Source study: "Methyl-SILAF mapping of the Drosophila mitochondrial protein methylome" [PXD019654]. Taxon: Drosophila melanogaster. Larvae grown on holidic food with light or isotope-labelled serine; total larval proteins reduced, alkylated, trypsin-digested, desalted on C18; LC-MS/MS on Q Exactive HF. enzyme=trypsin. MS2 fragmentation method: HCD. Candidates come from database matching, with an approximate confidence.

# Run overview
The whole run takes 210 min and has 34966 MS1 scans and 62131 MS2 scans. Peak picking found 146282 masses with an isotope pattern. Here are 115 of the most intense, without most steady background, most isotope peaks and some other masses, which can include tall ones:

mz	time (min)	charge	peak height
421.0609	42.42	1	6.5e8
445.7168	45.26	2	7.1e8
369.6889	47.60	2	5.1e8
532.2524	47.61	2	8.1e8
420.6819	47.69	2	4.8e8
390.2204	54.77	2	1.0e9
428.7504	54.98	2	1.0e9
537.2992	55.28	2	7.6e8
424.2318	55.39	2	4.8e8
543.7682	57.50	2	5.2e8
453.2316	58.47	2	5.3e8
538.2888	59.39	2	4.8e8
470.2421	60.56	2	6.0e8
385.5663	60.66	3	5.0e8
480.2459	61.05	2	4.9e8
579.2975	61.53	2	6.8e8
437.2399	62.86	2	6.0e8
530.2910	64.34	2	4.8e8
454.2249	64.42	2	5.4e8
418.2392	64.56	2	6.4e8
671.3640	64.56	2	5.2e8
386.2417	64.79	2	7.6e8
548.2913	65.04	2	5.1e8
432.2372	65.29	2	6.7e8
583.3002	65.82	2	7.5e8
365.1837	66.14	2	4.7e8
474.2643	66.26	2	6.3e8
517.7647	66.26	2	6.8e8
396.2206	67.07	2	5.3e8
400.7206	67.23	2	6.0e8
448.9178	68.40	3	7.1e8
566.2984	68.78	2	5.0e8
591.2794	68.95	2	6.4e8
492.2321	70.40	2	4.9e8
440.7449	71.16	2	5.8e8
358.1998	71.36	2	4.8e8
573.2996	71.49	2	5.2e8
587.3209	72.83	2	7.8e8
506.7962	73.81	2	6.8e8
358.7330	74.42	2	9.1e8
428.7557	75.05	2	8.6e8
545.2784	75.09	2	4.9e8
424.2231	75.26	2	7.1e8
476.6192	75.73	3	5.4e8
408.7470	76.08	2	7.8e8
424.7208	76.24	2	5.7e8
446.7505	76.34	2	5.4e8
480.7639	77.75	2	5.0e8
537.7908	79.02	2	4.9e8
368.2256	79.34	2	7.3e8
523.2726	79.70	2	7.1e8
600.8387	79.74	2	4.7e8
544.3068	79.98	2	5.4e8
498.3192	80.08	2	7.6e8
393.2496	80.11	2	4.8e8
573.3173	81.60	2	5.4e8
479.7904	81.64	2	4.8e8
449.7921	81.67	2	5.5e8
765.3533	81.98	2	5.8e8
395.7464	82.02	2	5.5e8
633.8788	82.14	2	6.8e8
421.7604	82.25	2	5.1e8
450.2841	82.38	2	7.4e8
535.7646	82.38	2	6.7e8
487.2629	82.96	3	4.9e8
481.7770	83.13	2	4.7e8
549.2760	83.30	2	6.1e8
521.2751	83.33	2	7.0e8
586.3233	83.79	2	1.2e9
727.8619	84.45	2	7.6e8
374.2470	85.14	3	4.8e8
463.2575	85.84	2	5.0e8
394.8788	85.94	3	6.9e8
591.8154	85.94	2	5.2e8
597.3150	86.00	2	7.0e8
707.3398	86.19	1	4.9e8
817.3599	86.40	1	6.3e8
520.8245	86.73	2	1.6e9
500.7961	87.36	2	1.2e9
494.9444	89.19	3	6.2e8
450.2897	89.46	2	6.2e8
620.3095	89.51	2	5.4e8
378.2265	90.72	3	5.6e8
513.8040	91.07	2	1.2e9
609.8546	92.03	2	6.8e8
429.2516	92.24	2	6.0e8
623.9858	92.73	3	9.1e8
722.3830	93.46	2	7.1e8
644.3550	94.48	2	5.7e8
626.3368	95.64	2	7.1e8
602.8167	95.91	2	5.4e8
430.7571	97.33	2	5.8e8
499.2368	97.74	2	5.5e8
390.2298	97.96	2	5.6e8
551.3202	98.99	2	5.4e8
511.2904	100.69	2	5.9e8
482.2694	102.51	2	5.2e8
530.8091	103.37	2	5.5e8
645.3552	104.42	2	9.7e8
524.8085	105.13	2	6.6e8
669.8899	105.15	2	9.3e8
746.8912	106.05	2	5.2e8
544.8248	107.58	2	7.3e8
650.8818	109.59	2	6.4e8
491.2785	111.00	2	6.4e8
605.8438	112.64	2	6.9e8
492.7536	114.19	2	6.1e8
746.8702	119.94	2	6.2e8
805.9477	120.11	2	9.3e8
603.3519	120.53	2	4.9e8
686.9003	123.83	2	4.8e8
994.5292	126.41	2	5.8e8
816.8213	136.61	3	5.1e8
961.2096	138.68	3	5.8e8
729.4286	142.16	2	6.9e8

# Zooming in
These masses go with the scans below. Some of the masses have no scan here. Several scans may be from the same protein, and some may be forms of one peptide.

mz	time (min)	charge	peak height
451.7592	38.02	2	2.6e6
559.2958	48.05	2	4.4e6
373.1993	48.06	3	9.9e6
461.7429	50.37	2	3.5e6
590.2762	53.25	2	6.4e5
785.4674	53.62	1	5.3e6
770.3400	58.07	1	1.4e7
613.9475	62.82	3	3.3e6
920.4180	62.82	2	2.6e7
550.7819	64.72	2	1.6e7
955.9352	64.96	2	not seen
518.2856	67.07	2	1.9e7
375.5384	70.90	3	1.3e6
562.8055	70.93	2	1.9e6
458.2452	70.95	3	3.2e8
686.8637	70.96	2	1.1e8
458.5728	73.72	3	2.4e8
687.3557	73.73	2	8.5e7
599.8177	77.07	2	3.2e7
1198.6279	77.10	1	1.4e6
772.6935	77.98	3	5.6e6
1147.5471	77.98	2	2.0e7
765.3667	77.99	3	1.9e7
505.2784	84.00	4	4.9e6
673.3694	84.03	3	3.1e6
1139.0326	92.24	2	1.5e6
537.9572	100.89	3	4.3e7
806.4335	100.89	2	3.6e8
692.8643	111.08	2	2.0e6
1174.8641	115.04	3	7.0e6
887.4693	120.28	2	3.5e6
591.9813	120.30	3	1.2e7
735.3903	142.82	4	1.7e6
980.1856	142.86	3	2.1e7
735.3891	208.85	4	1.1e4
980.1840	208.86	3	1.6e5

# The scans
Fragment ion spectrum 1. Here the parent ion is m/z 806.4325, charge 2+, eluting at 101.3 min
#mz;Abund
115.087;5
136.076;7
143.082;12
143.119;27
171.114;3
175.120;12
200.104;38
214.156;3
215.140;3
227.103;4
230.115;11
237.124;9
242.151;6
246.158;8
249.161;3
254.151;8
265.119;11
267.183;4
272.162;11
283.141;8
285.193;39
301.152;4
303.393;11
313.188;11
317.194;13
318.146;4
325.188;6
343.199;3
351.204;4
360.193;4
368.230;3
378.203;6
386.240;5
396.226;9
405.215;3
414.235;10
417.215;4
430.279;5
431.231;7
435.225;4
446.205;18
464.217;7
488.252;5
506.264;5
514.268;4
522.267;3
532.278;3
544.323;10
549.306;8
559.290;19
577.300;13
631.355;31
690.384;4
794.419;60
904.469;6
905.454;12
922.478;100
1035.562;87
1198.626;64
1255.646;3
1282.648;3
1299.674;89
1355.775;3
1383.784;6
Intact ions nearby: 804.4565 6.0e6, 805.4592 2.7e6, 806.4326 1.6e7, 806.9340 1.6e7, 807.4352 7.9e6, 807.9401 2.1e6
Call: AAGITYIQYSNIAAR [99%]
Protein: Protein stunted (sun, Q9VXN2)
Peaks accounted for: 175.120 is y1 +R, 246.158 is y2 +A, 317.194 is y3 +A, 430.279 is y4 +I, 544.323 is y5 +N, 631.355 is y6 +S, 794.419 is y7 +Y, 922.478 is y8 +Q, 1035.562 is y9 +I, 1198.626 is y10 +Y, 1299.674 is y11 +T, 143.082 is b2 +AA, 200.104 is b3 +G, 313.188 is b4 +I, 414.235 is b5 +T, 577.300 is b6 +Y, 690.384 is b7 +I, 904.469 is y8-H2O, 905.454 is y8-NH3, 1282.648 is y11-NH3, 396.226 is b5-H2O, 559.290 is b6-H2O, 115.087 is a2, 285.193 is a4, 386.240 is a5, 549.306 is a6, 143.119 is int(GI-CO), 171.114 is int(GI), 214.156 is int(IQ-CO), 215.140 is int(IT), 237.124 is int(TY-CO), 242.151 is int(IQ), 254.151 is int(GIT-H2O), 265.119 is int(TY), 272.162 is int(GIT), 343.199 is int(AGIT), 360.193 is int(ITY-H2O), 378.203 is int(ITY), 405.215 is int(YIQ), 435.225 is int(GITY), 506.264 is int(TYIQ), 136.076 is imm. Y

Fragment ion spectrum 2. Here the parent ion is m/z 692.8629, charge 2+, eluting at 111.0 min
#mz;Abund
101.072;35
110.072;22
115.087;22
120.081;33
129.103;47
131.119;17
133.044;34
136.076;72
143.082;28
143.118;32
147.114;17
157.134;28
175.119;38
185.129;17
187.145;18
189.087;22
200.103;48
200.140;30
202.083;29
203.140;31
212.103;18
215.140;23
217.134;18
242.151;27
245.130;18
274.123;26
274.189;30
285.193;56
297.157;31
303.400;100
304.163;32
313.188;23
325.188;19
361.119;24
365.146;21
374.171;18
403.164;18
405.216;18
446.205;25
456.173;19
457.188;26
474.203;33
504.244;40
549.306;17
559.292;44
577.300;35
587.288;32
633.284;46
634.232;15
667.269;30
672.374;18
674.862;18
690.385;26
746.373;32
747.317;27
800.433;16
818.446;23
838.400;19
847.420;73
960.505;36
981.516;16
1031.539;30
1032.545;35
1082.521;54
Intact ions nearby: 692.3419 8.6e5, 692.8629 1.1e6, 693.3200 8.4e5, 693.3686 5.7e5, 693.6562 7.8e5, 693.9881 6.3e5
Relative to scan 1, this peptide measures about 227.14 Da lighter. Recurring here: that scan's b2, b3, b4, b6 and b7. Shifted by that mass: that scan's y4 to 203.140 (y2 here).
Call: AAGITYIQYSNIA [99%]
Protein: Protein stunted (sun, Q9VXN2)
Peaks accounted for: 203.140 is y2 +IA, 143.082 is b2 +AA, 200.103 is b3 +G, 313.188 is b4 +I, 577.300 is b6 +TY, 690.385 is b7 +I, 818.446 is b8 +Q, 981.516 is b9 +Y, 185.129 is y2-H2O, 559.292 is b6-H2O, 672.374 is b7-H2O, 800.433 is b8-H2O, 115.087 is a2, 285.193 is a4, 549.306 is a6, 242.151 is int(AGI), 365.146 is int(YSN), 405.216 is int(YIQ), 101.072 is imm. Q, 136.076 is imm. Y

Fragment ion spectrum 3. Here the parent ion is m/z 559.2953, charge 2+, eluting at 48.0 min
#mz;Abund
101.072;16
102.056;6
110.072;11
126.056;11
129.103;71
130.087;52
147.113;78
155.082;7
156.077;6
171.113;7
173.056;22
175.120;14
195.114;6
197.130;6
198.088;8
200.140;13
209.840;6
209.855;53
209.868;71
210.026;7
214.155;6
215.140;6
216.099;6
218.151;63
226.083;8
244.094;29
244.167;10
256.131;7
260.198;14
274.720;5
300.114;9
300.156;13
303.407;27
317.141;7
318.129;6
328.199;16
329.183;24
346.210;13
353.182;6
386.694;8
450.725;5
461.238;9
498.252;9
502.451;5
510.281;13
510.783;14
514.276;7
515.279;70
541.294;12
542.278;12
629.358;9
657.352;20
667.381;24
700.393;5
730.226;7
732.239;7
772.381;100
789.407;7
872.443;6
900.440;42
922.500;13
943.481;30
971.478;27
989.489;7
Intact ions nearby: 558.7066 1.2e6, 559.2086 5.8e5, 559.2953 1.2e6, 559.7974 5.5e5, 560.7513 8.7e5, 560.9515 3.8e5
Call: C(+57.02)RLQVDQAK [95%]
Protein: Phosphate carrier protein, mitochondrial (Mpcp2, Q9XZE4)
Peaks accounted for: 147.113 is y1 +K, 218.151 is y2 +A, 346.210 is y3 +Q, 461.238 is y4 +D, 317.141 is b2 +C(+57.02)R, 657.352 is b5 +LQV, 329.183 is b5++, 772.381 is b6 +D, 386.694 is b6++, 900.440 is b7 +Q, 450.725 is b7++, 971.478 is b8 +A, 129.103 is y1-H2O, 130.087 is y1-NH3, 200.140 is y2-H2O, 328.199 is y3-H2O, 300.114 is b2-NH3, 629.358 is a5, 872.443 is a7, 943.481 is a8, 101.072 is imm. Q

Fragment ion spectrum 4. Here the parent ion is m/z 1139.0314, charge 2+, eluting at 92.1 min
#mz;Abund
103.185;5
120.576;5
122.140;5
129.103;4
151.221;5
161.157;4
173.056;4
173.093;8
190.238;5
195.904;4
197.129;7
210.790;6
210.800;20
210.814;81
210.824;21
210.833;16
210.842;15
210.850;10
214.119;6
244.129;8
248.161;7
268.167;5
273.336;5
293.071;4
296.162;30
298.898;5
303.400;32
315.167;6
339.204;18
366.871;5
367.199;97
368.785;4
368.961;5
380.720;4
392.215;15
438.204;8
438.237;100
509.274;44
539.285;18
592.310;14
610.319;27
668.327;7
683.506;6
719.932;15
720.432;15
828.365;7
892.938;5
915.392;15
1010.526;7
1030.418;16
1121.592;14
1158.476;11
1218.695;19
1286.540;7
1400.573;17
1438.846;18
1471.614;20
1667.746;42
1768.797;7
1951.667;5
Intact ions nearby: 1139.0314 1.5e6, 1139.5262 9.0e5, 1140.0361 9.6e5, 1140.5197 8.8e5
Call: (-17.03)-QIAAAATPVANQQDSC(+57.02)EFGSTK [99%]
Protein: Phosphate carrier protein, mitochondrial (Mpcp2, Q9XZE4)
Peaks accounted for: 248.161 is y2 +TK, 392.215 is y4 +GS, 539.285 is y5 +F, 668.327 is y6 +E, 828.365 is y7 +C(+57.02), 915.392 is y8 +S, 1030.418 is y9 +D, 1158.476 is y10 +Q, 1286.540 is y11 +Q, 1400.573 is y12 +N, 1471.614 is y13 +A, 1667.746 is y15 +PV, 1768.797 is y16 +T, 296.162 is b3 +(-17.03)-QIA, 367.199 is b4 +A, 438.237 is b5 +A, 509.274 is b6 +A, 610.319 is b7 +T, 129.103 is y1-H2O, 592.310 is b7-H2O, 197.129 is a2, 268.167 is a3, 339.204 is a4, 173.093 is int(AT), 214.119 is int(AAA), 244.129 is int(AAT), 315.167 is int(AAAT)

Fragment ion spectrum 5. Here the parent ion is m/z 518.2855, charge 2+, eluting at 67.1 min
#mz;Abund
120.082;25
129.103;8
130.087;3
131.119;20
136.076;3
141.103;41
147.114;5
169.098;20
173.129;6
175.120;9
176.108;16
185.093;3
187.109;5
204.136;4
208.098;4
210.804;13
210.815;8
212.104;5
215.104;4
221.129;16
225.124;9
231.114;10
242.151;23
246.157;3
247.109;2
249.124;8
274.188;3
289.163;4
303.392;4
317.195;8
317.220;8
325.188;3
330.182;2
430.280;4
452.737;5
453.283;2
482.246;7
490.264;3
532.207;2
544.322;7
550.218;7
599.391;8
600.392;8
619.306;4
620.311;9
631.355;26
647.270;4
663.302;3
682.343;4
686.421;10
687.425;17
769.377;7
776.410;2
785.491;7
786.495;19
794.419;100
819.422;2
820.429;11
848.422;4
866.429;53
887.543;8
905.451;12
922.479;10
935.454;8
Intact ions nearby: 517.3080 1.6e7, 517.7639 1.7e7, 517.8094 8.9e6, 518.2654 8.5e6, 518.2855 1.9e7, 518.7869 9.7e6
Relative to scan 1, this peptide measures about 576.29 Da lighter. The peaks in common include scan 1's y1, y2, y3, y4, y5, y6, y7 and y8.
Call: IQYSNIAAR [99%]
Protein: Protein stunted (sun, Q9VXN2)
Peaks accounted for: 175.120 is y1 +R, 246.157 is y2 +A, 317.195 is y3 +A, 430.280 is y4 +I, 544.322 is y5 +N, 631.355 is y6 +S, 794.419 is y7 +Y, 922.479 is y8 +Q, 242.151 is b2 +IQ, 776.410 is y7-H2O, 905.451 is y8-NH3, 452.737 is y8-H2O++, 225.124 is b2-NH3, 136.076 is imm. Y

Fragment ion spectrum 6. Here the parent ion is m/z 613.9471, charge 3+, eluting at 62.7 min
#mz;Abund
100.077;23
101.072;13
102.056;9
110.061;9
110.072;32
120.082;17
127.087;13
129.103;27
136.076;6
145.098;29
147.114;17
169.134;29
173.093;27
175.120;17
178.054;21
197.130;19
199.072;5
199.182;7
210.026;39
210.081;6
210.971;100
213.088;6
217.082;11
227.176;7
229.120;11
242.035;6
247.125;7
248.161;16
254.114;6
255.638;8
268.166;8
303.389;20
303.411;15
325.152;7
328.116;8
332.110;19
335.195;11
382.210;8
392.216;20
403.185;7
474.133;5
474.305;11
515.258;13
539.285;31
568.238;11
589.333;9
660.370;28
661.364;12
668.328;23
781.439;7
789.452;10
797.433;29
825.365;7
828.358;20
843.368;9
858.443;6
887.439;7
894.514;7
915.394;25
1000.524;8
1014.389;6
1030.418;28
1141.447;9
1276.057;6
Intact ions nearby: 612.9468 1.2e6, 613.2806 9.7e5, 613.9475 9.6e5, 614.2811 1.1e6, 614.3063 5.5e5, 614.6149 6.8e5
Against scan 4, the neutral mass is about 437.23 Da lighter. The peaks in common include that scan's y2, y4, y5, y6, y7, y8 and y9. Shifted by that mass: scan 4's b7 to 173.093 (b2 here).
Call: ATPVANQQDSC(+57.02)EFGSTK [99%]
Protein: Phosphate carrier protein, mitochondrial (Mpcp2, Q9XZE4)
Peaks accounted for: 147.114 is y1 +K, 248.161 is y2 +T, 335.195 is y3 +S, 392.216 is y4 +G, 539.285 is y5 +F, 668.328 is y6 +E, 828.358 is y7 +C(+57.02), 915.394 is y8 +S, 1030.418 is y9 +D, 173.093 is b2 +AT, 129.103 is y1-H2O, 1141.447 is y10-NH3, 825.365 is y15-H2O++, 145.098 is a2, 268.166 is int(PVA), 382.210 is int(PVAN), 101.072 is imm. Q, 102.056 is imm. E, 120.082 is imm. F

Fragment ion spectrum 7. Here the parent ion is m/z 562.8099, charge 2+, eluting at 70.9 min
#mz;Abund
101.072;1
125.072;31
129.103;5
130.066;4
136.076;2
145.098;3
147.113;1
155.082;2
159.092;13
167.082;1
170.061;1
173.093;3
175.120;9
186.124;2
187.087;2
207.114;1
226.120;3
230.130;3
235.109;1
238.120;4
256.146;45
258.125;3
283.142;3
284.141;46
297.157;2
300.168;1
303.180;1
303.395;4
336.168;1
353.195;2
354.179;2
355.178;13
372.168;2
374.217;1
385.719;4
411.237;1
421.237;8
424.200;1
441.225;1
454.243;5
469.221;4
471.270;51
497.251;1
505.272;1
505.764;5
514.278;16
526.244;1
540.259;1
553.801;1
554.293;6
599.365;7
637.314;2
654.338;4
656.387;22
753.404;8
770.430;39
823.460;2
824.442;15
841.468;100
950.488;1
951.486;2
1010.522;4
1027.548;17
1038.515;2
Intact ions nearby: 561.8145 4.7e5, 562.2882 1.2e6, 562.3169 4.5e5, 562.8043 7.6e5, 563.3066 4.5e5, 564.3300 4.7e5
Call: PWANGKPAQR [90%]
Protein: Protein stunted (sun, Q9VXN2)
Peaks accounted for: 175.120 is y1 +R, 303.180 is y2 +Q, 374.217 is y3 +A, 471.270 is y4 +P, 599.365 is y5 +K, 656.387 is y6 +G, 770.430 is y7 +N, 385.719 is y7++, 841.468 is y8 +A, 421.237 is y8++, 1027.548 is y9 +W, 514.278 is y9++, 284.141 is b2 +PW, 355.178 is b3 +A, 469.221 is b4 +N, 526.244 is b5 +G, 654.338 is b6 +K, 950.488 is b9 +PAQ, 454.243 is y4-NH3, 753.404 is y7-NH3, 824.442 is y8-NH3, 1010.522 is y9-NH3, 505.764 is y9-NH3++, 637.314 is b6-NH3, 256.146 is a2, 441.225 is a4, 553.801 is p-H2O++, 554.293 is p-NH3++, 186.124 is int(GK), 230.130 is int(WA-CO), 258.125 is int(WA), 297.157 is int(PAQ), 300.168 is int(NGK), 372.168 is int(WAN), 101.072 is imm. Q, 159.092 is imm. W

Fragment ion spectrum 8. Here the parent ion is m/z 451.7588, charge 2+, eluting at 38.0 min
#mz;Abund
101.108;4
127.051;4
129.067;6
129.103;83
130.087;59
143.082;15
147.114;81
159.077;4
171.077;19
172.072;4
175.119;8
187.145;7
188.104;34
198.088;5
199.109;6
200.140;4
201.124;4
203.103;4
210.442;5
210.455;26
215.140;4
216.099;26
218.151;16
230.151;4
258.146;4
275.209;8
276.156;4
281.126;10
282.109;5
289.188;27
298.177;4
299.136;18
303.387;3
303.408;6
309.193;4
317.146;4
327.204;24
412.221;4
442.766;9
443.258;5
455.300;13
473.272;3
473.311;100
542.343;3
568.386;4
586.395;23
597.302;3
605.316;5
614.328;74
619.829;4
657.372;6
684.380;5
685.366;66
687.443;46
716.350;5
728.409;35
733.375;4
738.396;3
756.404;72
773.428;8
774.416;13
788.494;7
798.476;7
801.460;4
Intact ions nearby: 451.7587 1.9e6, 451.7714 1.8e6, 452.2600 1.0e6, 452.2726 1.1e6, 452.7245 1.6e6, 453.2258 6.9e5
Call: TGLRADAAK [99%]
Protein: Protein stunted (sun, Q9VXN2)
Peaks accounted for: 147.114 is y1 +K, 218.151 is y2 +A, 289.188 is y3 +A, 801.460 is y8, 159.077 is b2 +TG, 614.328 is b6, 685.366 is b7 +A, 756.404 is b8 +A, 129.103 is y1-H2O, 130.087 is y1-NH3, 200.140 is y2-H2O, 201.124 is y2-NH3, 597.302 is b6-NH3, 738.396 is b8-H2O, 657.372 is a7, 728.409 is a8, 101.108 is imm. K
Probable second peptide in the scan: NTTIPTKK, charge 2, m/z 451.77; its peaks: 216.099 is b2, 275.209 is y2, 317.146 is b3, 473.311 is y4, 586.395 is y5, 687.443 is y6, 788.494 is y7

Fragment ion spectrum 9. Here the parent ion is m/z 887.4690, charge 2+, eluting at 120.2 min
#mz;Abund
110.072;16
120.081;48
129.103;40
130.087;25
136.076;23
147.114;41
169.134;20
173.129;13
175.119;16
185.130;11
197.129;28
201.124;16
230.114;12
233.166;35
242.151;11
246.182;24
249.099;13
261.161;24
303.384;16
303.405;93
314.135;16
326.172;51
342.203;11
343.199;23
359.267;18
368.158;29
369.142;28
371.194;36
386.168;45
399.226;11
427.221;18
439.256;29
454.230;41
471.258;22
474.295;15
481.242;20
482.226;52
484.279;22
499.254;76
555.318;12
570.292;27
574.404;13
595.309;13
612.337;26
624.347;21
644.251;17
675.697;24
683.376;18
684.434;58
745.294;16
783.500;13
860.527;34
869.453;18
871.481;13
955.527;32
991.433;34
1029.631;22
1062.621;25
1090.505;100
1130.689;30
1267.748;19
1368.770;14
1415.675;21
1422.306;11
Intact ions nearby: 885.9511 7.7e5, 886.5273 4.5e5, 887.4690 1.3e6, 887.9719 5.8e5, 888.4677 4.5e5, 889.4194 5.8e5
Call: SC(+57.02)GTTHTFVVPLDLVK [99%]
Protein: Phosphate carrier protein, mitochondrial (Mpcp2, Q9XZE4)
Peaks accounted for: 147.114 is y1 +K, 246.182 is y2 +V, 359.267 is y3 +L, 474.295 is y4 +D, 684.434 is y6 +PL, 783.500 is y7 +V, 1029.631 is y9 +FV, 1130.689 is y10 +T, 1267.748 is y11 +H, 644.251 is b6, 745.294 is b7 +T, 991.433 is b9 +FV, 1090.505 is b10 +V, 1415.675 is b13 +PLD, 129.103 is y1-H2O, 130.087 is y1-NH3, 326.172 is int(PLD), 342.203 is int(LDL), 439.256 is int(PLDL), 110.072 is imm. H, 120.081 is imm. F

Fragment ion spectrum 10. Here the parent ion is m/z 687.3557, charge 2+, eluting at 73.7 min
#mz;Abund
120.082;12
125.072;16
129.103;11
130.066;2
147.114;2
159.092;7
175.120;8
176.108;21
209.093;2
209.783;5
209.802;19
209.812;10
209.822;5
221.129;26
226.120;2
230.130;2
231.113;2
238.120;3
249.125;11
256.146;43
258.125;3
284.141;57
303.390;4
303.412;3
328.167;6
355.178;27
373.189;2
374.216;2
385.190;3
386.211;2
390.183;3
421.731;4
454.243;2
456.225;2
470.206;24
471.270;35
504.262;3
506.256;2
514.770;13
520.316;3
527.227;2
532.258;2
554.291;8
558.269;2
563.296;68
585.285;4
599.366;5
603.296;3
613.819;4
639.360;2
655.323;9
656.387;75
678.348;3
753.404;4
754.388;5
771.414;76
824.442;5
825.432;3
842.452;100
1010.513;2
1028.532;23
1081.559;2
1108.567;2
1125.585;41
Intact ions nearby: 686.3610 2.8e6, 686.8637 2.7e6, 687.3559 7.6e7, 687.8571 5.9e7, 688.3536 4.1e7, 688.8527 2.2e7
Relative to scan 7, this peptide measures about 249.09 Da heavier. Recurring here: that scan's y1, y3, y4, y5 and y6.
Call: FTPWAN(+0.98)GKPAQR [99%]
Protein: Protein stunted (sun, Q9VXN2)
Peaks accounted for: 175.120 is y1 +R, 374.216 is y3 +AQ, 471.270 is y4 +P, 599.366 is y5 +K, 656.387 is y6 +G, 771.414 is y7 +N(+0.98), 386.211 is y7++, 842.452 is y8 +A, 421.731 is y8++, 1028.532 is y9 +W, 514.770 is y9++, 1125.585 is y10 +P, 563.296 is y10++, 613.819 is y11++ +T, 249.125 is b2 +FT, 532.258 is b4 +PW, 603.296 is b5 +A, 454.243 is y4-NH3, 639.360 is y6-NH3, 754.388 is y7-NH3, 825.432 is y8-NH3, 506.256 is y9-NH3++, 1108.567 is y10-NH3, 231.113 is b2-H2O, 328.167 is b3-H2O, 585.285 is b5-H2O, 221.129 is a2, 504.262 is a4, 678.348 is p-H2O++, 230.130 is int(WA-CO), 256.146 is int(PW-CO), 258.125 is int(WA), 284.141 is int(PW), 355.178 is int(PWA), 385.190 is int(TPW), 456.225 is int(TPWA), 470.206 is int(PWAN(+0.98)), 527.227 is int(PWAN(+0.98)G), 655.323 is int(PWAN(+0.98)GK), 120.082 is imm. F, 159.092 is imm. W

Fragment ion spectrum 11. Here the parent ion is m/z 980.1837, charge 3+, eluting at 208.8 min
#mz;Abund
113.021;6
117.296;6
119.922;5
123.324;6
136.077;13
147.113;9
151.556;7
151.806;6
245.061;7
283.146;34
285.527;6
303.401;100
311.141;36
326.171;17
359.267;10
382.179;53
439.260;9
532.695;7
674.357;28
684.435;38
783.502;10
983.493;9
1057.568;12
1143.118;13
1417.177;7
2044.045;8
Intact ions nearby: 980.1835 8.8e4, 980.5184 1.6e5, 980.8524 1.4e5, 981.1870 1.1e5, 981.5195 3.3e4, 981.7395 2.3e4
Against scan 9, the neutral mass is about 1164.61 Da heavier. The peaks in common include scan 9's y1, y3, y6 and y7.
Call: YFALC(+57.02)GIGGILSC(+57.02)GTTHTFVVPLDLVK [90%]
Protein: Phosphate carrier protein, mitochondrial (Mpcp2, Q9XZE4)
Peaks accounted for: 147.113 is y1 +K, 359.267 is y3 +LV, 684.435 is y6 +PLD, 783.502 is y7 +V, 1057.568 is y20++, 311.141 is b2 +YF, 382.179 is b3 +A, 283.146 is a2, 326.171 is int(PLD), 439.260 is int(PLDL), 136.077 is imm. Y

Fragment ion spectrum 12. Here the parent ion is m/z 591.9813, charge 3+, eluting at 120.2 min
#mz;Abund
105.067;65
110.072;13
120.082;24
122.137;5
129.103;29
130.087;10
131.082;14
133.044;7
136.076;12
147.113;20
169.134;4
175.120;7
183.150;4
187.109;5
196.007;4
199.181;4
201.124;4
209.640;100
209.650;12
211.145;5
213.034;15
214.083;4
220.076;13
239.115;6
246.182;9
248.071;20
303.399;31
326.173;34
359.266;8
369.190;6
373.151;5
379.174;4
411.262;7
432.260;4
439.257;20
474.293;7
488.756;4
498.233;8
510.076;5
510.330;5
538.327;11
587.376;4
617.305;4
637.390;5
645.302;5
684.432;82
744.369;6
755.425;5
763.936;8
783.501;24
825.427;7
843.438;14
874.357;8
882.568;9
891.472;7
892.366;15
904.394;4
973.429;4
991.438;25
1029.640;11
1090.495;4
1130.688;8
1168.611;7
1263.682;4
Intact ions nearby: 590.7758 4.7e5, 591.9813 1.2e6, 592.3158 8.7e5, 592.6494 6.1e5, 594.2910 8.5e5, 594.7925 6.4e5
Same neutral mass as scan 9, at another charge and at about the same time. Shared peaks include scan 9's y1, y2, y3, y4, y6, y7, y9 and y10.
Call: SC(+57.02)GTTHTFVVPLDLVK [99%]
Protein: Phosphate carrier protein, mitochondrial (Mpcp2, Q9XZE4)
Peaks accounted for: 147.113 is y1 +K, 246.182 is y2 +V, 359.266 is y3 +L, 474.293 is y4 +D, 587.376 is y5 +L, 684.432 is y6 +P, 783.501 is y7 +V, 882.568 is y8 +V, 1029.640 is y9 +F, 1130.688 is y10 +T, 763.936 is y14++, 248.071 is b2 +SC(+57.02), 373.151 is b7++, 892.366 is b8 +F, 991.438 is b9 +V, 1090.495 is b10 +V, 129.103 is y1-H2O, 130.087 is y1-NH3, 755.425 is y14-NH3++, 874.357 is b8-H2O, 973.429 is b9-H2O, 220.076 is a2, 326.173 is int(PLD), 439.257 is int(PLDL), 538.327 is int(PLDLV), 110.072 is imm. H, 120.082 is imm. F, 133.044 is imm. C(cam)

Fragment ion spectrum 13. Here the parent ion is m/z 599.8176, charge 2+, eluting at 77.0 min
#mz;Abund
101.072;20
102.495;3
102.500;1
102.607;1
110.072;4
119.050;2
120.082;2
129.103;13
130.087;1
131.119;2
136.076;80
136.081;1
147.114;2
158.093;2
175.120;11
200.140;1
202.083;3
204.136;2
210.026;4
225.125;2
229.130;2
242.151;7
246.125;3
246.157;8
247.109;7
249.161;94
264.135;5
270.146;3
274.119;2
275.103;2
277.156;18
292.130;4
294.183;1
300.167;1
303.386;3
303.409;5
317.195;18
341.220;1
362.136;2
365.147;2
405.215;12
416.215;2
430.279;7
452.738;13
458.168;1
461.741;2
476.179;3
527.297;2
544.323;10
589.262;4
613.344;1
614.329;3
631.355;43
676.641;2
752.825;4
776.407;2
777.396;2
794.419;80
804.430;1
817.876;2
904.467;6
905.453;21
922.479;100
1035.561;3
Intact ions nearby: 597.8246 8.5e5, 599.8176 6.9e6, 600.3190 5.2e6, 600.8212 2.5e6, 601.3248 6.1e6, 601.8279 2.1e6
Against scan 5, the neutral mass is about 163.06 Da heavier. The peaks in common include that scan's y1, y2, y3, y4, y5, y6, y7 and y8. Shifted by that mass: scan 5's b2 to 405.215 (b3 here).
Call: YIQYSNIAAR [99%]
Protein: Protein stunted (sun, Q9VXN2)
Peaks accounted for: 175.120 is y1 +R, 246.157 is y2 +A, 317.195 is y3 +A, 430.279 is y4 +I, 544.323 is y5 +N, 631.355 is y6 +S, 794.419 is y7 +Y, 922.479 is y8 +Q, 461.741 is y8++, 1035.561 is y9 +I, 277.156 is b2 +YI, 405.215 is b3 +Q, 158.093 is y1-NH3, 229.130 is y2-NH3, 300.167 is y3-NH3, 527.297 is y5-NH3, 613.344 is y6-H2O, 614.329 is y6-NH3, 776.407 is y7-H2O, 777.396 is y7-NH3, 904.467 is y8-H2O, 905.453 is y8-NH3, 452.738 is y8-H2O++, 249.161 is a2, 202.083 is int(SN), 242.151 is int(IQ), 264.135 is int(QY-CO), 292.130 is int(QY), 365.147 is int(YSN), 101.072 is imm. Q, 136.076 is imm. Y

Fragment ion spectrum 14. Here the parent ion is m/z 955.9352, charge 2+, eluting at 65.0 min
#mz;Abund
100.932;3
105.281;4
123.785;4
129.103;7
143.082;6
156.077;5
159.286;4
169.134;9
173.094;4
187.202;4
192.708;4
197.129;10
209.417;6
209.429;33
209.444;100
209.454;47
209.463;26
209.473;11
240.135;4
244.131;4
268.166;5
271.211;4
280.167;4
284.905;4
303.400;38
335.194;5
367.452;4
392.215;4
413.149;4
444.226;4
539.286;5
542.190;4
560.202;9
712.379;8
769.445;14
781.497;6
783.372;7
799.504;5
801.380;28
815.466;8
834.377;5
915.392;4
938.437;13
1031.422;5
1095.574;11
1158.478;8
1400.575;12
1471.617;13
Compared with scan 6, the neutral mass is about 71.04 Da heavier. Recurring here: scan 6's y3, y4, y5 and y8. Moved by the same mass: that scan's b2 to 244.131 (b3 here).
Call: AATPVANQQDSC(+57.02)EFGSTK [90%]
Protein: Phosphate carrier protein, mitochondrial (Mpcp2, Q9XZE4)
Peaks accounted for: 335.194 is y3 +STK, 392.215 is y4 +G, 539.286 is y5 +F, 915.392 is y8 +SC(+57.02)E, 1158.478 is y10 +QD, 1400.575 is y12 +NQ, 1471.617 is y13 +A, 834.377 is y15++ +PV, 143.082 is b2 +AA, 244.131 is b3 +T, 129.103 is y1-H2O

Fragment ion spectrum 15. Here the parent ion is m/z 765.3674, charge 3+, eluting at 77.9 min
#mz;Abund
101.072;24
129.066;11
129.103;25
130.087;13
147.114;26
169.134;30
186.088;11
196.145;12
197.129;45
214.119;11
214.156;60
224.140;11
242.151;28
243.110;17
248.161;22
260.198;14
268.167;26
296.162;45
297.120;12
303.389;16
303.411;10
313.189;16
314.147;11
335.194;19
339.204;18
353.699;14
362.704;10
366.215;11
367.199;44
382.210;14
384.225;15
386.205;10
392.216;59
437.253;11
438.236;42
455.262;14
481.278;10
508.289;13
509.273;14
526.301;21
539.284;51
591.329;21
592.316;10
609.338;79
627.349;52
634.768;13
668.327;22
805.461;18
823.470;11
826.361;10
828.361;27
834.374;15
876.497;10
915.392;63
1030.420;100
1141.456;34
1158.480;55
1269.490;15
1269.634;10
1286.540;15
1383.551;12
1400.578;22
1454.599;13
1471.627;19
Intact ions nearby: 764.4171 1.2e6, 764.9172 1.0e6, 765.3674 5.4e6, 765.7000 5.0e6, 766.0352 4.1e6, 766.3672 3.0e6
Compared with scan 4, the neutral mass is about 17.03 Da heavier. Recurring here: scan 4's y6, y7, y8, y9, y10, y11, y12 and y13. Shifted by that mass: that scan's b3 to 313.189, b4 to 384.225, b5 to 455.262, b6 to 526.301, b7 to 627.349.
Call: QIAAAATPVANQQDSC(+57.02)EFGSTK [99%]
Protein: Phosphate carrier protein, mitochondrial (Mpcp2, Q9XZE4)
Peaks accounted for: 147.114 is y1 +K, 248.161 is y2 +T, 335.194 is y3 +S, 392.216 is y4 +G, 539.284 is y5 +F, 668.327 is y6 +E, 828.361 is y7 +C(+57.02), 915.392 is y8 +S, 1030.420 is y9 +D, 1158.480 is y10 +Q, 1286.540 is y11 +Q, 1400.578 is y12 +N, 1471.627 is y13 +A, 834.374 is y15++ +PV, 242.151 is b2 +QI, 313.189 is b3 +A, 384.225 is b4 +A, 455.262 is b5 +A, 526.301 is b6 +A, 627.349 is b7 +T, 823.470 is b9 +PV, 129.103 is y1-H2O, 130.087 is y1-NH3, 1141.456 is y10-NH3, 634.768 is y11-H2O++, 1383.551 is y12-NH3, 1454.599 is y13-NH3, 224.140 is b2-H2O, 296.162 is b3-NH3, 366.215 is b4-H2O, 367.199 is b4-NH3, 437.253 is b5-H2O, 438.236 is b5-NH3, 508.289 is b6-H2O, 509.273 is b6-NH3, 609.338 is b7-H2O, 805.461 is b9-H2O, 876.497 is b10-H2O, 101.072 is a1, 214.156 is a2, 169.134 is int(PV-CO), 186.088 is int(AN), 197.129 is int(PV), 214.119 is int(AAA), 243.110 is int(NQ), 268.167 is int(PVA), 314.147 is int(ANQ), 382.210 is int(PVAN)

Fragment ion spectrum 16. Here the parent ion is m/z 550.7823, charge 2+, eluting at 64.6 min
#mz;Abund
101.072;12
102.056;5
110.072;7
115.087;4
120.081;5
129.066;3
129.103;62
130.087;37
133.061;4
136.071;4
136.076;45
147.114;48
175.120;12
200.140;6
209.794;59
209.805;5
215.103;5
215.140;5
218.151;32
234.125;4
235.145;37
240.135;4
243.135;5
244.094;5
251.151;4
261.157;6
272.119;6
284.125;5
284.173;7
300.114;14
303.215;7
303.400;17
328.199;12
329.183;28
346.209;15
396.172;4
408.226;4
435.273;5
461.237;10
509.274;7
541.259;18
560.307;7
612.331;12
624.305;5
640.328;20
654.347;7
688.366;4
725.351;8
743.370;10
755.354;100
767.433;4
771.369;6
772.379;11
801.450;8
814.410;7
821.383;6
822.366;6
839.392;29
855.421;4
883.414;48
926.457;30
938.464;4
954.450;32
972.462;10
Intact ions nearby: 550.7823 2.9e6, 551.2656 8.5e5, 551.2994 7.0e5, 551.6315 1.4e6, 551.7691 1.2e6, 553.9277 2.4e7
Compared with scan 3, the neutral mass is about 17.03 Da lighter. Recurring here: scan 3's y1, y2, y3 and y4. Moved by the same mass: that scan's b2 to 300.114, b5 to 640.328, b6 to 755.354, b7 to 883.414, b8 to 954.450.
Call: C(+39.99)RLQVDQAK [75%]; or other [25%]
Protein: Phosphate carrier protein, mitochondrial (Mpcp2, Q9XZE4), if the peptide is right
Peaks accounted for: 147.114 is y1 +K, 218.151 is y2 +A, 346.209 is y3 +Q, 461.237 is y4 +D, 560.307 is y5 +V, 688.366 is y6 +Q, 801.450 is y7 +L, 300.114 is b2 +C(+39.99)R, 541.259 is b4 +LQ, 640.328 is b5 +V, 755.354 is b6 +D, 883.414 is b7 +Q, 954.450 is b8 +A, 129.103 is y1-H2O, 130.087 is y1-NH3, 200.140 is y2-H2O, 328.199 is y3-H2O, 329.183 is y3-NH3, 396.172 is b3-NH3, 272.119 is a2, 612.331 is a5, 855.421 is a7, 926.457 is a8, 215.103 is int(VD), 244.094 is int(DQ), 101.072 is imm. Q

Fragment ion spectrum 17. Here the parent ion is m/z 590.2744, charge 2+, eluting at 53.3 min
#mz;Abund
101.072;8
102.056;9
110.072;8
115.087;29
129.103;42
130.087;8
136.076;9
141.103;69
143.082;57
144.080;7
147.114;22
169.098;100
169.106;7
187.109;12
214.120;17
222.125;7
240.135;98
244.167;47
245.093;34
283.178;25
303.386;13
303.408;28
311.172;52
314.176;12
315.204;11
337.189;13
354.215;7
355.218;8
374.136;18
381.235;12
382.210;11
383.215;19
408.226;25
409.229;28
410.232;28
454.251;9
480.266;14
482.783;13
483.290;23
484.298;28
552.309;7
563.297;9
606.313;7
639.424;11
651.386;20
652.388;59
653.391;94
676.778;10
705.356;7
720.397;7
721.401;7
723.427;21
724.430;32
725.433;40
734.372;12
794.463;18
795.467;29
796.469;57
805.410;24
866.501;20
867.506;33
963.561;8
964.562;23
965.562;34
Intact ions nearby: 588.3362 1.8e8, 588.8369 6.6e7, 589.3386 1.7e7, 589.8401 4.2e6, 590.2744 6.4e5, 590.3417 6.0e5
Call: not identified

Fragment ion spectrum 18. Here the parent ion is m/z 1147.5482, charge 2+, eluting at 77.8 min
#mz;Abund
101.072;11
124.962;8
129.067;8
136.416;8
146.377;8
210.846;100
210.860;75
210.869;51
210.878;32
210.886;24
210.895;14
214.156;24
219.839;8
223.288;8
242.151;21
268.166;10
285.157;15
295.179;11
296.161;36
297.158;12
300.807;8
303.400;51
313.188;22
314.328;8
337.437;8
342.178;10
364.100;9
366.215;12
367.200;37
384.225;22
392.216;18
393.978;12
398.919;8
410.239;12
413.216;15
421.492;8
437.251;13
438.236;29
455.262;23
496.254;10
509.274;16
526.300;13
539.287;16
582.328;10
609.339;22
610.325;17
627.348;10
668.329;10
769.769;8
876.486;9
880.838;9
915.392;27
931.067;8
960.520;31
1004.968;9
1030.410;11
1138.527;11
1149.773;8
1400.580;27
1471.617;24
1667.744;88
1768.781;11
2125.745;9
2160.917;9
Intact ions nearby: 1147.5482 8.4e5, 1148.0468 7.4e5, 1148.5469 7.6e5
The same neutral mass as scan 15, in a different charge state and at about the same time. Shared peaks include that scan's b7, y4, y5, y6, y8, y9, y12 and y13.
Call: QIAAAATPVANQQDSC(+57.02)EFGSTK [99%]
Protein: Phosphate carrier protein, mitochondrial (Mpcp2, Q9XZE4)
Peaks accounted for: 392.216 is y4, 539.287 is y5 +F, 668.329 is y6 +E, 915.392 is y8 +SC(+57.02), 1030.410 is y9 +D, 1400.580 is y12 +NQQ, 1471.617 is y13 +A, 1667.744 is y15 +PV, 1768.781 is y16 +T, 242.151 is b2 +QI, 313.188 is b3 +A, 384.225 is b4 +A, 455.262 is b5 +A, 526.300 is b6 +A, 627.348 is b7 +T, 295.179 is b3-H2O, 296.161 is b3-NH3, 366.215 is b4-H2O, 367.200 is b4-NH3, 437.251 is b5-H2O, 438.236 is b5-NH3, 509.274 is b6-NH3, 609.339 is b7-H2O, 610.325 is b7-NH3, 101.072 is a1, 214.156 is a2, 268.166 is int(PVA), 285.157 is int(VAN), 413.216 is int(VANQ)

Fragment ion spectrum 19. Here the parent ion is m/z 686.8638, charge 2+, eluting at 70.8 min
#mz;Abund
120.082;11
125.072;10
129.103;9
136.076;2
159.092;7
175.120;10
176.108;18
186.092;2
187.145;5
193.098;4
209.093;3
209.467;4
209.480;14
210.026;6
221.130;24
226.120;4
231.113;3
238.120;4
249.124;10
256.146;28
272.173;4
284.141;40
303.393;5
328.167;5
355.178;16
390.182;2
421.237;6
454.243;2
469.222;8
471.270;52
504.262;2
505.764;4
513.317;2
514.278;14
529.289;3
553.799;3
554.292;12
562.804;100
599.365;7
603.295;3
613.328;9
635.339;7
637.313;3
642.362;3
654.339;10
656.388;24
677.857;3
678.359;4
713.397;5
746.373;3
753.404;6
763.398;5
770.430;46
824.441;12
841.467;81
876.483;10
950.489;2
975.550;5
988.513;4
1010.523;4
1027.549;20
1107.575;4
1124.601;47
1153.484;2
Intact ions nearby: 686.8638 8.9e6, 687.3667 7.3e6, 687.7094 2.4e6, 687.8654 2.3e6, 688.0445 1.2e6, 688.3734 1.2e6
Relative to scan 10, this peptide measures about 0.98 Da lighter. The peaks in common include scan 10's b2, b5, y1, y4, y5 and y6. Shifted by that mass, divided by the ion's charge: scan 10's y7 to 770.430, y8 to 841.467, y8++ to 421.237, y9 to 1027.549, y9++ to 514.278.
Call: FTPWANGKPAQR [99%]
Protein: Protein stunted (sun, Q9VXN2)
Peaks accounted for: 175.120 is y1 +R, 471.270 is y4 +PAQ, 599.365 is y5 +K, 656.388 is y6 +G, 770.430 is y7 +N, 841.467 is y8 +A, 421.237 is y8++, 1027.549 is y9 +W, 514.278 is y9++, 1124.601 is y10 +P, 562.804 is y10++, 613.328 is y11++ +T, 249.124 is b2 +FT, 603.295 is b5 +PWA, 454.243 is y4-NH3, 753.404 is y7-NH3, 824.441 is y8-NH3, 1010.523 is y9-NH3, 505.764 is y9-NH3++, 1107.575 is y10-NH3, 554.292 is y10-NH3++, 231.113 is b2-H2O, 328.167 is b3-H2O, 221.130 is a2, 677.857 is p-H2O++, 256.146 is int(PW-CO), 284.141 is int(PW), 355.178 is int(PWA), 469.222 is int(PWAN), 654.339 is int(PWANGK), 120.082 is imm. F, 159.092 is imm. W, 678.359 is p-H2O++ M+1
Probable second peptide in the scan: DKGTGKEQQIVIQSSGGLSK, charge 3, m/z 687.37; its peaks: 635.339 is y7, 763.398 is y8, 876.483 is y9, 975.550 is y10

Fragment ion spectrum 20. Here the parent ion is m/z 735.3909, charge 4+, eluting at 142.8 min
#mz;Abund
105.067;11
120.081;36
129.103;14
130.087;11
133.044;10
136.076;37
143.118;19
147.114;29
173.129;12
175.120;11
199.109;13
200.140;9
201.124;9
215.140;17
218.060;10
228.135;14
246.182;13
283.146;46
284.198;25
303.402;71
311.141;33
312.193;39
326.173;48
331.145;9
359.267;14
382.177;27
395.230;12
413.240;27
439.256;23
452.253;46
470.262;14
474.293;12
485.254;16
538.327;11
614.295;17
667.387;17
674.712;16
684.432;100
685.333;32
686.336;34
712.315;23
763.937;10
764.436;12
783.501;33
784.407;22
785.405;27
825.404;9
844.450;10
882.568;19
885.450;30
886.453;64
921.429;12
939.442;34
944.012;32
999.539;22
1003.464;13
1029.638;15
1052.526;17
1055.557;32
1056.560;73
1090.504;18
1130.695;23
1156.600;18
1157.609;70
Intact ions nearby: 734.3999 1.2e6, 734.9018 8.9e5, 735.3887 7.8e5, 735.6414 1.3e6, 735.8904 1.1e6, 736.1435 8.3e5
Same neutral mass as scan 11, in a different charge state, but 66 min earlier. The peaks in common include that scan's b2, b3, y1, y3, y6 and y7.
Call: YFALC(+57.02)GIGGILSC(+57.02)GTTHTFVVPLDLVK [99%]
Protein: Phosphate carrier protein, mitochondrial (Mpcp2, Q9XZE4)
Peaks accounted for: 147.114 is y1 +K, 246.182 is y2 +V, 359.267 is y3 +L, 474.293 is y4 +D, 684.432 is y6 +PL, 783.501 is y7 +V, 882.568 is y8 +V, 1029.638 is y9 +F, 1130.695 is y10 +T, 763.937 is y14++, 944.012 is y17++ +LSC(+57.02), 311.141 is b2 +YF, 382.177 is b3 +A, 712.315 is b6 +LC(+57.02)G, 825.404 is b7 +I, 939.442 is b9 +GG, 1052.526 is b10 +I, 129.103 is y1-H2O, 130.087 is y1-NH3, 921.429 is b9-H2O, 283.146 is a2, 228.135 is int(GIG), 284.198 is int(GIL), 326.173 is int(PLD), 331.145 is int(LC(+57.02)G), 439.256 is int(PLDL), 485.254 is int(HTFV), 538.327 is int(PLDLV), 120.081 is imm. F, 133.044 is imm. C(cam), 136.076 is imm. Y, 764.436 is y14++ M+1

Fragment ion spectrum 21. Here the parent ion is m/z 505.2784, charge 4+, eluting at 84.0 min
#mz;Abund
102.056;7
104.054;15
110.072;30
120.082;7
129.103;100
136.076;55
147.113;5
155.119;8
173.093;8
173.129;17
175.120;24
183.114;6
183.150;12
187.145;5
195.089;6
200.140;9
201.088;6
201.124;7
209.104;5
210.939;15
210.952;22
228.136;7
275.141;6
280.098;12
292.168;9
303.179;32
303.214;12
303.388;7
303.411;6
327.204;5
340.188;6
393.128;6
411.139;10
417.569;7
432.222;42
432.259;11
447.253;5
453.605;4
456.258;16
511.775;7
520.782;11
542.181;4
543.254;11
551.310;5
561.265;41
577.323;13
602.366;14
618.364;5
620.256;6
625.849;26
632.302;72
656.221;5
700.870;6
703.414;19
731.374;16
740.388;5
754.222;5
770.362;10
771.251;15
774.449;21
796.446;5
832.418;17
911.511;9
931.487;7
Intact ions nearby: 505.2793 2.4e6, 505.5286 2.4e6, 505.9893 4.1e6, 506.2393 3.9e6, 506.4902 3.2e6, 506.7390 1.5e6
Call: YKNLVHGFKVTVAEEGAR [99%]
Protein: Phosphate carrier protein, mitochondrial (Mpcp2, Q9XZE4)
Peaks accounted for: 175.120 is y1 +R, 303.179 is y3 +GA, 432.222 is y4 +E, 561.265 is y5 +E, 632.302 is y6 +A, 731.374 is y7 +V, 832.418 is y8 +T, 931.487 is y9 +V, 700.870 is y13++, 292.168 is b2 +YK, 618.364 is b5 +NLV, 543.254 is y5-H2O, 275.141 is b2-NH3, 173.093 is int(AE-CO), 173.129 is int(VT-CO), 183.114 is int(VT-H2O), 195.089 is int(HG), 200.140 is int(NL-CO), 201.088 is int(AE), 201.124 is int(VT), 228.136 is int(NL), 327.204 is int(NLV), 102.056 is imm. E, 110.072 is imm. H, 120.082 is imm. F, 136.076 is imm. Y

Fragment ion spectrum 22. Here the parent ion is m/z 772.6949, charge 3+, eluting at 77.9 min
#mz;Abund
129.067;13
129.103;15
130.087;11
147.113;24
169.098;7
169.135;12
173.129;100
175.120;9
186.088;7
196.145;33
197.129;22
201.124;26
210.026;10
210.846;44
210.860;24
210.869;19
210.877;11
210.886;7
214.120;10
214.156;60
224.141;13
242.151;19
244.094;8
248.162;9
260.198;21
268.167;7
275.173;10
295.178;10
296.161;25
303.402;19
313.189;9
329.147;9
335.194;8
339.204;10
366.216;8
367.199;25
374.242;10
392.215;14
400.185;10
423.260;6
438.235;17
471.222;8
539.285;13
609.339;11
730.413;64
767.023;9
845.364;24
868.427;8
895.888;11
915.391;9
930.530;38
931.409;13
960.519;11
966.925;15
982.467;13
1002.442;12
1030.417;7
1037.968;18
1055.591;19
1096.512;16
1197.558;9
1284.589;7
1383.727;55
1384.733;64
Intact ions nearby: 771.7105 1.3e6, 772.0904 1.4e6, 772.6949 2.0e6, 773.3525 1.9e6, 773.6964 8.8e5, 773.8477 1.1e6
Compared with scan 18, this peptide measures about 21.98 Da heavier. The peaks in common include scan 18's b2, b3, y4, y5 and y8.
Call: QIAAAATPVANQQDSC(+57.02)EFGSTK and a sodium ion in place of a proton (+21.982 Da), position not fixed by the fragments [90%]
Protein: Phosphate carrier protein, mitochondrial (Mpcp2, Q9XZE4)
Peaks accounted for: 147.113 is y1 +K, 248.162 is y2 +T, 335.194 is y3 +S, 392.215 is y4 +G, 539.285 is y5 +F, 915.391 is y8 +SC(+57.02)E, 845.364 is y15++, 895.888 is y16++ +T, 931.409 is y17++ +A, 966.925 is y18++ +A, 1002.442 is y19++ +A, 1037.968 is y20++ +A, 242.151 is b2 +QI, 313.189 is b3 +A, 129.103 is y1-H2O, 130.087 is y1-NH3, 224.141 is b2-H2O, 295.178 is b3-H2O, 296.161 is b3-NH3, 366.216 is b4-H2O, 367.199 is b4-NH3, 438.235 is b5-NH3, 609.339 is b7-H2O, 214.156 is a2, 767.023 is p-NH3+++, 214.120 is int(AAA), 268.167 is int(PVA)

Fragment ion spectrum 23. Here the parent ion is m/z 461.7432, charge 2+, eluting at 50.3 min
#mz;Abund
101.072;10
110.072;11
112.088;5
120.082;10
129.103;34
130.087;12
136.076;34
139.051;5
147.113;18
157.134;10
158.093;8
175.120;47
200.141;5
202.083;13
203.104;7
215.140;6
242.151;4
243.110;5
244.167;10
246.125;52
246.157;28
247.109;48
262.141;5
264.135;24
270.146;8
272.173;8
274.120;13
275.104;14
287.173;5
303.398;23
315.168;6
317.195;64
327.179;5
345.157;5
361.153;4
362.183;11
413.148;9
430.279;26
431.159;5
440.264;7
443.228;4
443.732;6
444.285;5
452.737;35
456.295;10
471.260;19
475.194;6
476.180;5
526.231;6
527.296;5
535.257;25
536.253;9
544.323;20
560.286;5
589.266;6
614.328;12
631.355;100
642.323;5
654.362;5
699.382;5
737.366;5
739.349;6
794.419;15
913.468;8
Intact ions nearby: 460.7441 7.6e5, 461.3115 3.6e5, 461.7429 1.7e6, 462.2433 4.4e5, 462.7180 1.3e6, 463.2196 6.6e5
Against scan 5, this peptide measures about 113.08 Da lighter. Recurring here: that scan's y1, y2, y3, y4, y5, y6 and y7.
Call: QYSNIAAR [99%]
Protein: Protein stunted (sun, Q9VXN2)
Peaks accounted for: 175.120 is y1 +R, 246.157 is y2 +A, 317.195 is y3 +A, 430.279 is y4 +I, 544.323 is y5 +N, 631.355 is y6 +S, 794.419 is y7 +Y, 158.093 is y1-NH3, 527.296 is y5-NH3, 614.328 is y6-NH3, 274.120 is b2-H2O, 275.104 is b2-NH3, 361.153 is b3-H2O, 475.194 is b4-H2O, 476.180 is b4-NH3, 589.266 is b5-NH3, 101.072 is a1, 264.135 is a2, 452.737 is p-H2O++, 202.083 is int(SN), 315.168 is int(SNI), 112.088 is imm. R-NH3, 136.076 is imm. Y

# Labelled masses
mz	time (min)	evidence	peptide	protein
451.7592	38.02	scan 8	TGLRADAAK	sun
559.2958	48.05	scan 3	C(+57.02)RLQVDQAK	Mpcp2
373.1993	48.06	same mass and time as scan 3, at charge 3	C(+57.02)RLQVDQAK	Mpcp2
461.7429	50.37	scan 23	QYSNIAAR	sun
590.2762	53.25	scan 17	unknown	-
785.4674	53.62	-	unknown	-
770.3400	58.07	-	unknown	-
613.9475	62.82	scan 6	ATPVANQQDSC(+57.02)EFGSTK	Mpcp2
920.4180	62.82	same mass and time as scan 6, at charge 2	ATPVANQQDSC(+57.02)EFGSTK	Mpcp2
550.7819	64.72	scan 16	C(+39.99)RLQVDQAK (uncertain)	Mpcp2, if the peptide is right
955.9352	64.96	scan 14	AATPVANQQDSC(+57.02)EFGSTK	Mpcp2
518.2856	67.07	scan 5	IQYSNIAAR	sun
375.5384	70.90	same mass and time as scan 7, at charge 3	PWANGKPAQR	sun
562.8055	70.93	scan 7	PWANGKPAQR	sun
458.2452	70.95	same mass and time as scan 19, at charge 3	FTPWANGKPAQR	sun
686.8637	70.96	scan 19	FTPWANGKPAQR	sun
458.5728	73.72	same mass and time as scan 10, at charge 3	FTPWAN(+0.98)GKPAQR	sun
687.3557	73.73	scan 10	FTPWAN(+0.98)GKPAQR	sun
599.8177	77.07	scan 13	YIQYSNIAAR	sun
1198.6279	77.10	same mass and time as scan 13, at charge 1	YIQYSNIAAR	sun
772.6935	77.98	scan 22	QIAAAATPVANQQDSC(+57.02)EFGSTK plus a sodium ion in place of a proton (+21.982 Da), site not determined	Mpcp2
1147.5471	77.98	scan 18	QIAAAATPVANQQDSC(+57.02)EFGSTK	Mpcp2
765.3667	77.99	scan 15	QIAAAATPVANQQDSC(+57.02)EFGSTK	Mpcp2
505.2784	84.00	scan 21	YKNLVHGFKVTVAEEGAR	Mpcp2
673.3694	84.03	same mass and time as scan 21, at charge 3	YKNLVHGFKVTVAEEGAR	Mpcp2
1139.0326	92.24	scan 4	(-17.03)-QIAAAATPVANQQDSC(+57.02)EFGSTK	Mpcp2
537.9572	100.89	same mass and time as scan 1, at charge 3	AAGITYIQYSNIAAR	sun
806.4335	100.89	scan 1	AAGITYIQYSNIAAR	sun
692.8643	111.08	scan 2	AAGITYIQYSNIA	sun
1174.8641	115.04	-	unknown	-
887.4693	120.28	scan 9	SC(+57.02)GTTHTFVVPLDLVK	Mpcp2
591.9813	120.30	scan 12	SC(+57.02)GTTHTFVVPLDLVK	Mpcp2
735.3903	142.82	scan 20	YFALC(+57.02)GIGGILSC(+57.02)GTTHTFVVPLDLVK	Mpcp2
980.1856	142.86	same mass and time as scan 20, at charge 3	YFALC(+57.02)GIGGILSC(+57.02)GTTHTFVVPLDLVK	Mpcp2
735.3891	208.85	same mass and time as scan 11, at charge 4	YFALC(+57.02)GIGGILSC(+57.02)GTTHTFVVPLDLVK	Mpcp2
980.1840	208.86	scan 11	YFALC(+57.02)GIGGILSC(+57.02)GTTHTFVVPLDLVK	Mpcp2

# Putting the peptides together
- Scans 1, 2, 5, 7, 8, 10, 13, 19 and 23: 8 peptides of Protein stunted (sun, Q9VXN2). These scans cover residues 6-20, 28-36 and 44-55 of its 61 residues.
- Scans 3, 4, 6, 9, 11, 12, 14, 15, 18, 20, 21 and 22: 7 peptides of Phosphate carrier protein, mitochondrial (Mpcp2, Q9XZE4). These scans cover residues 39-114 of its 356 residues. Scan 16 may belong here too.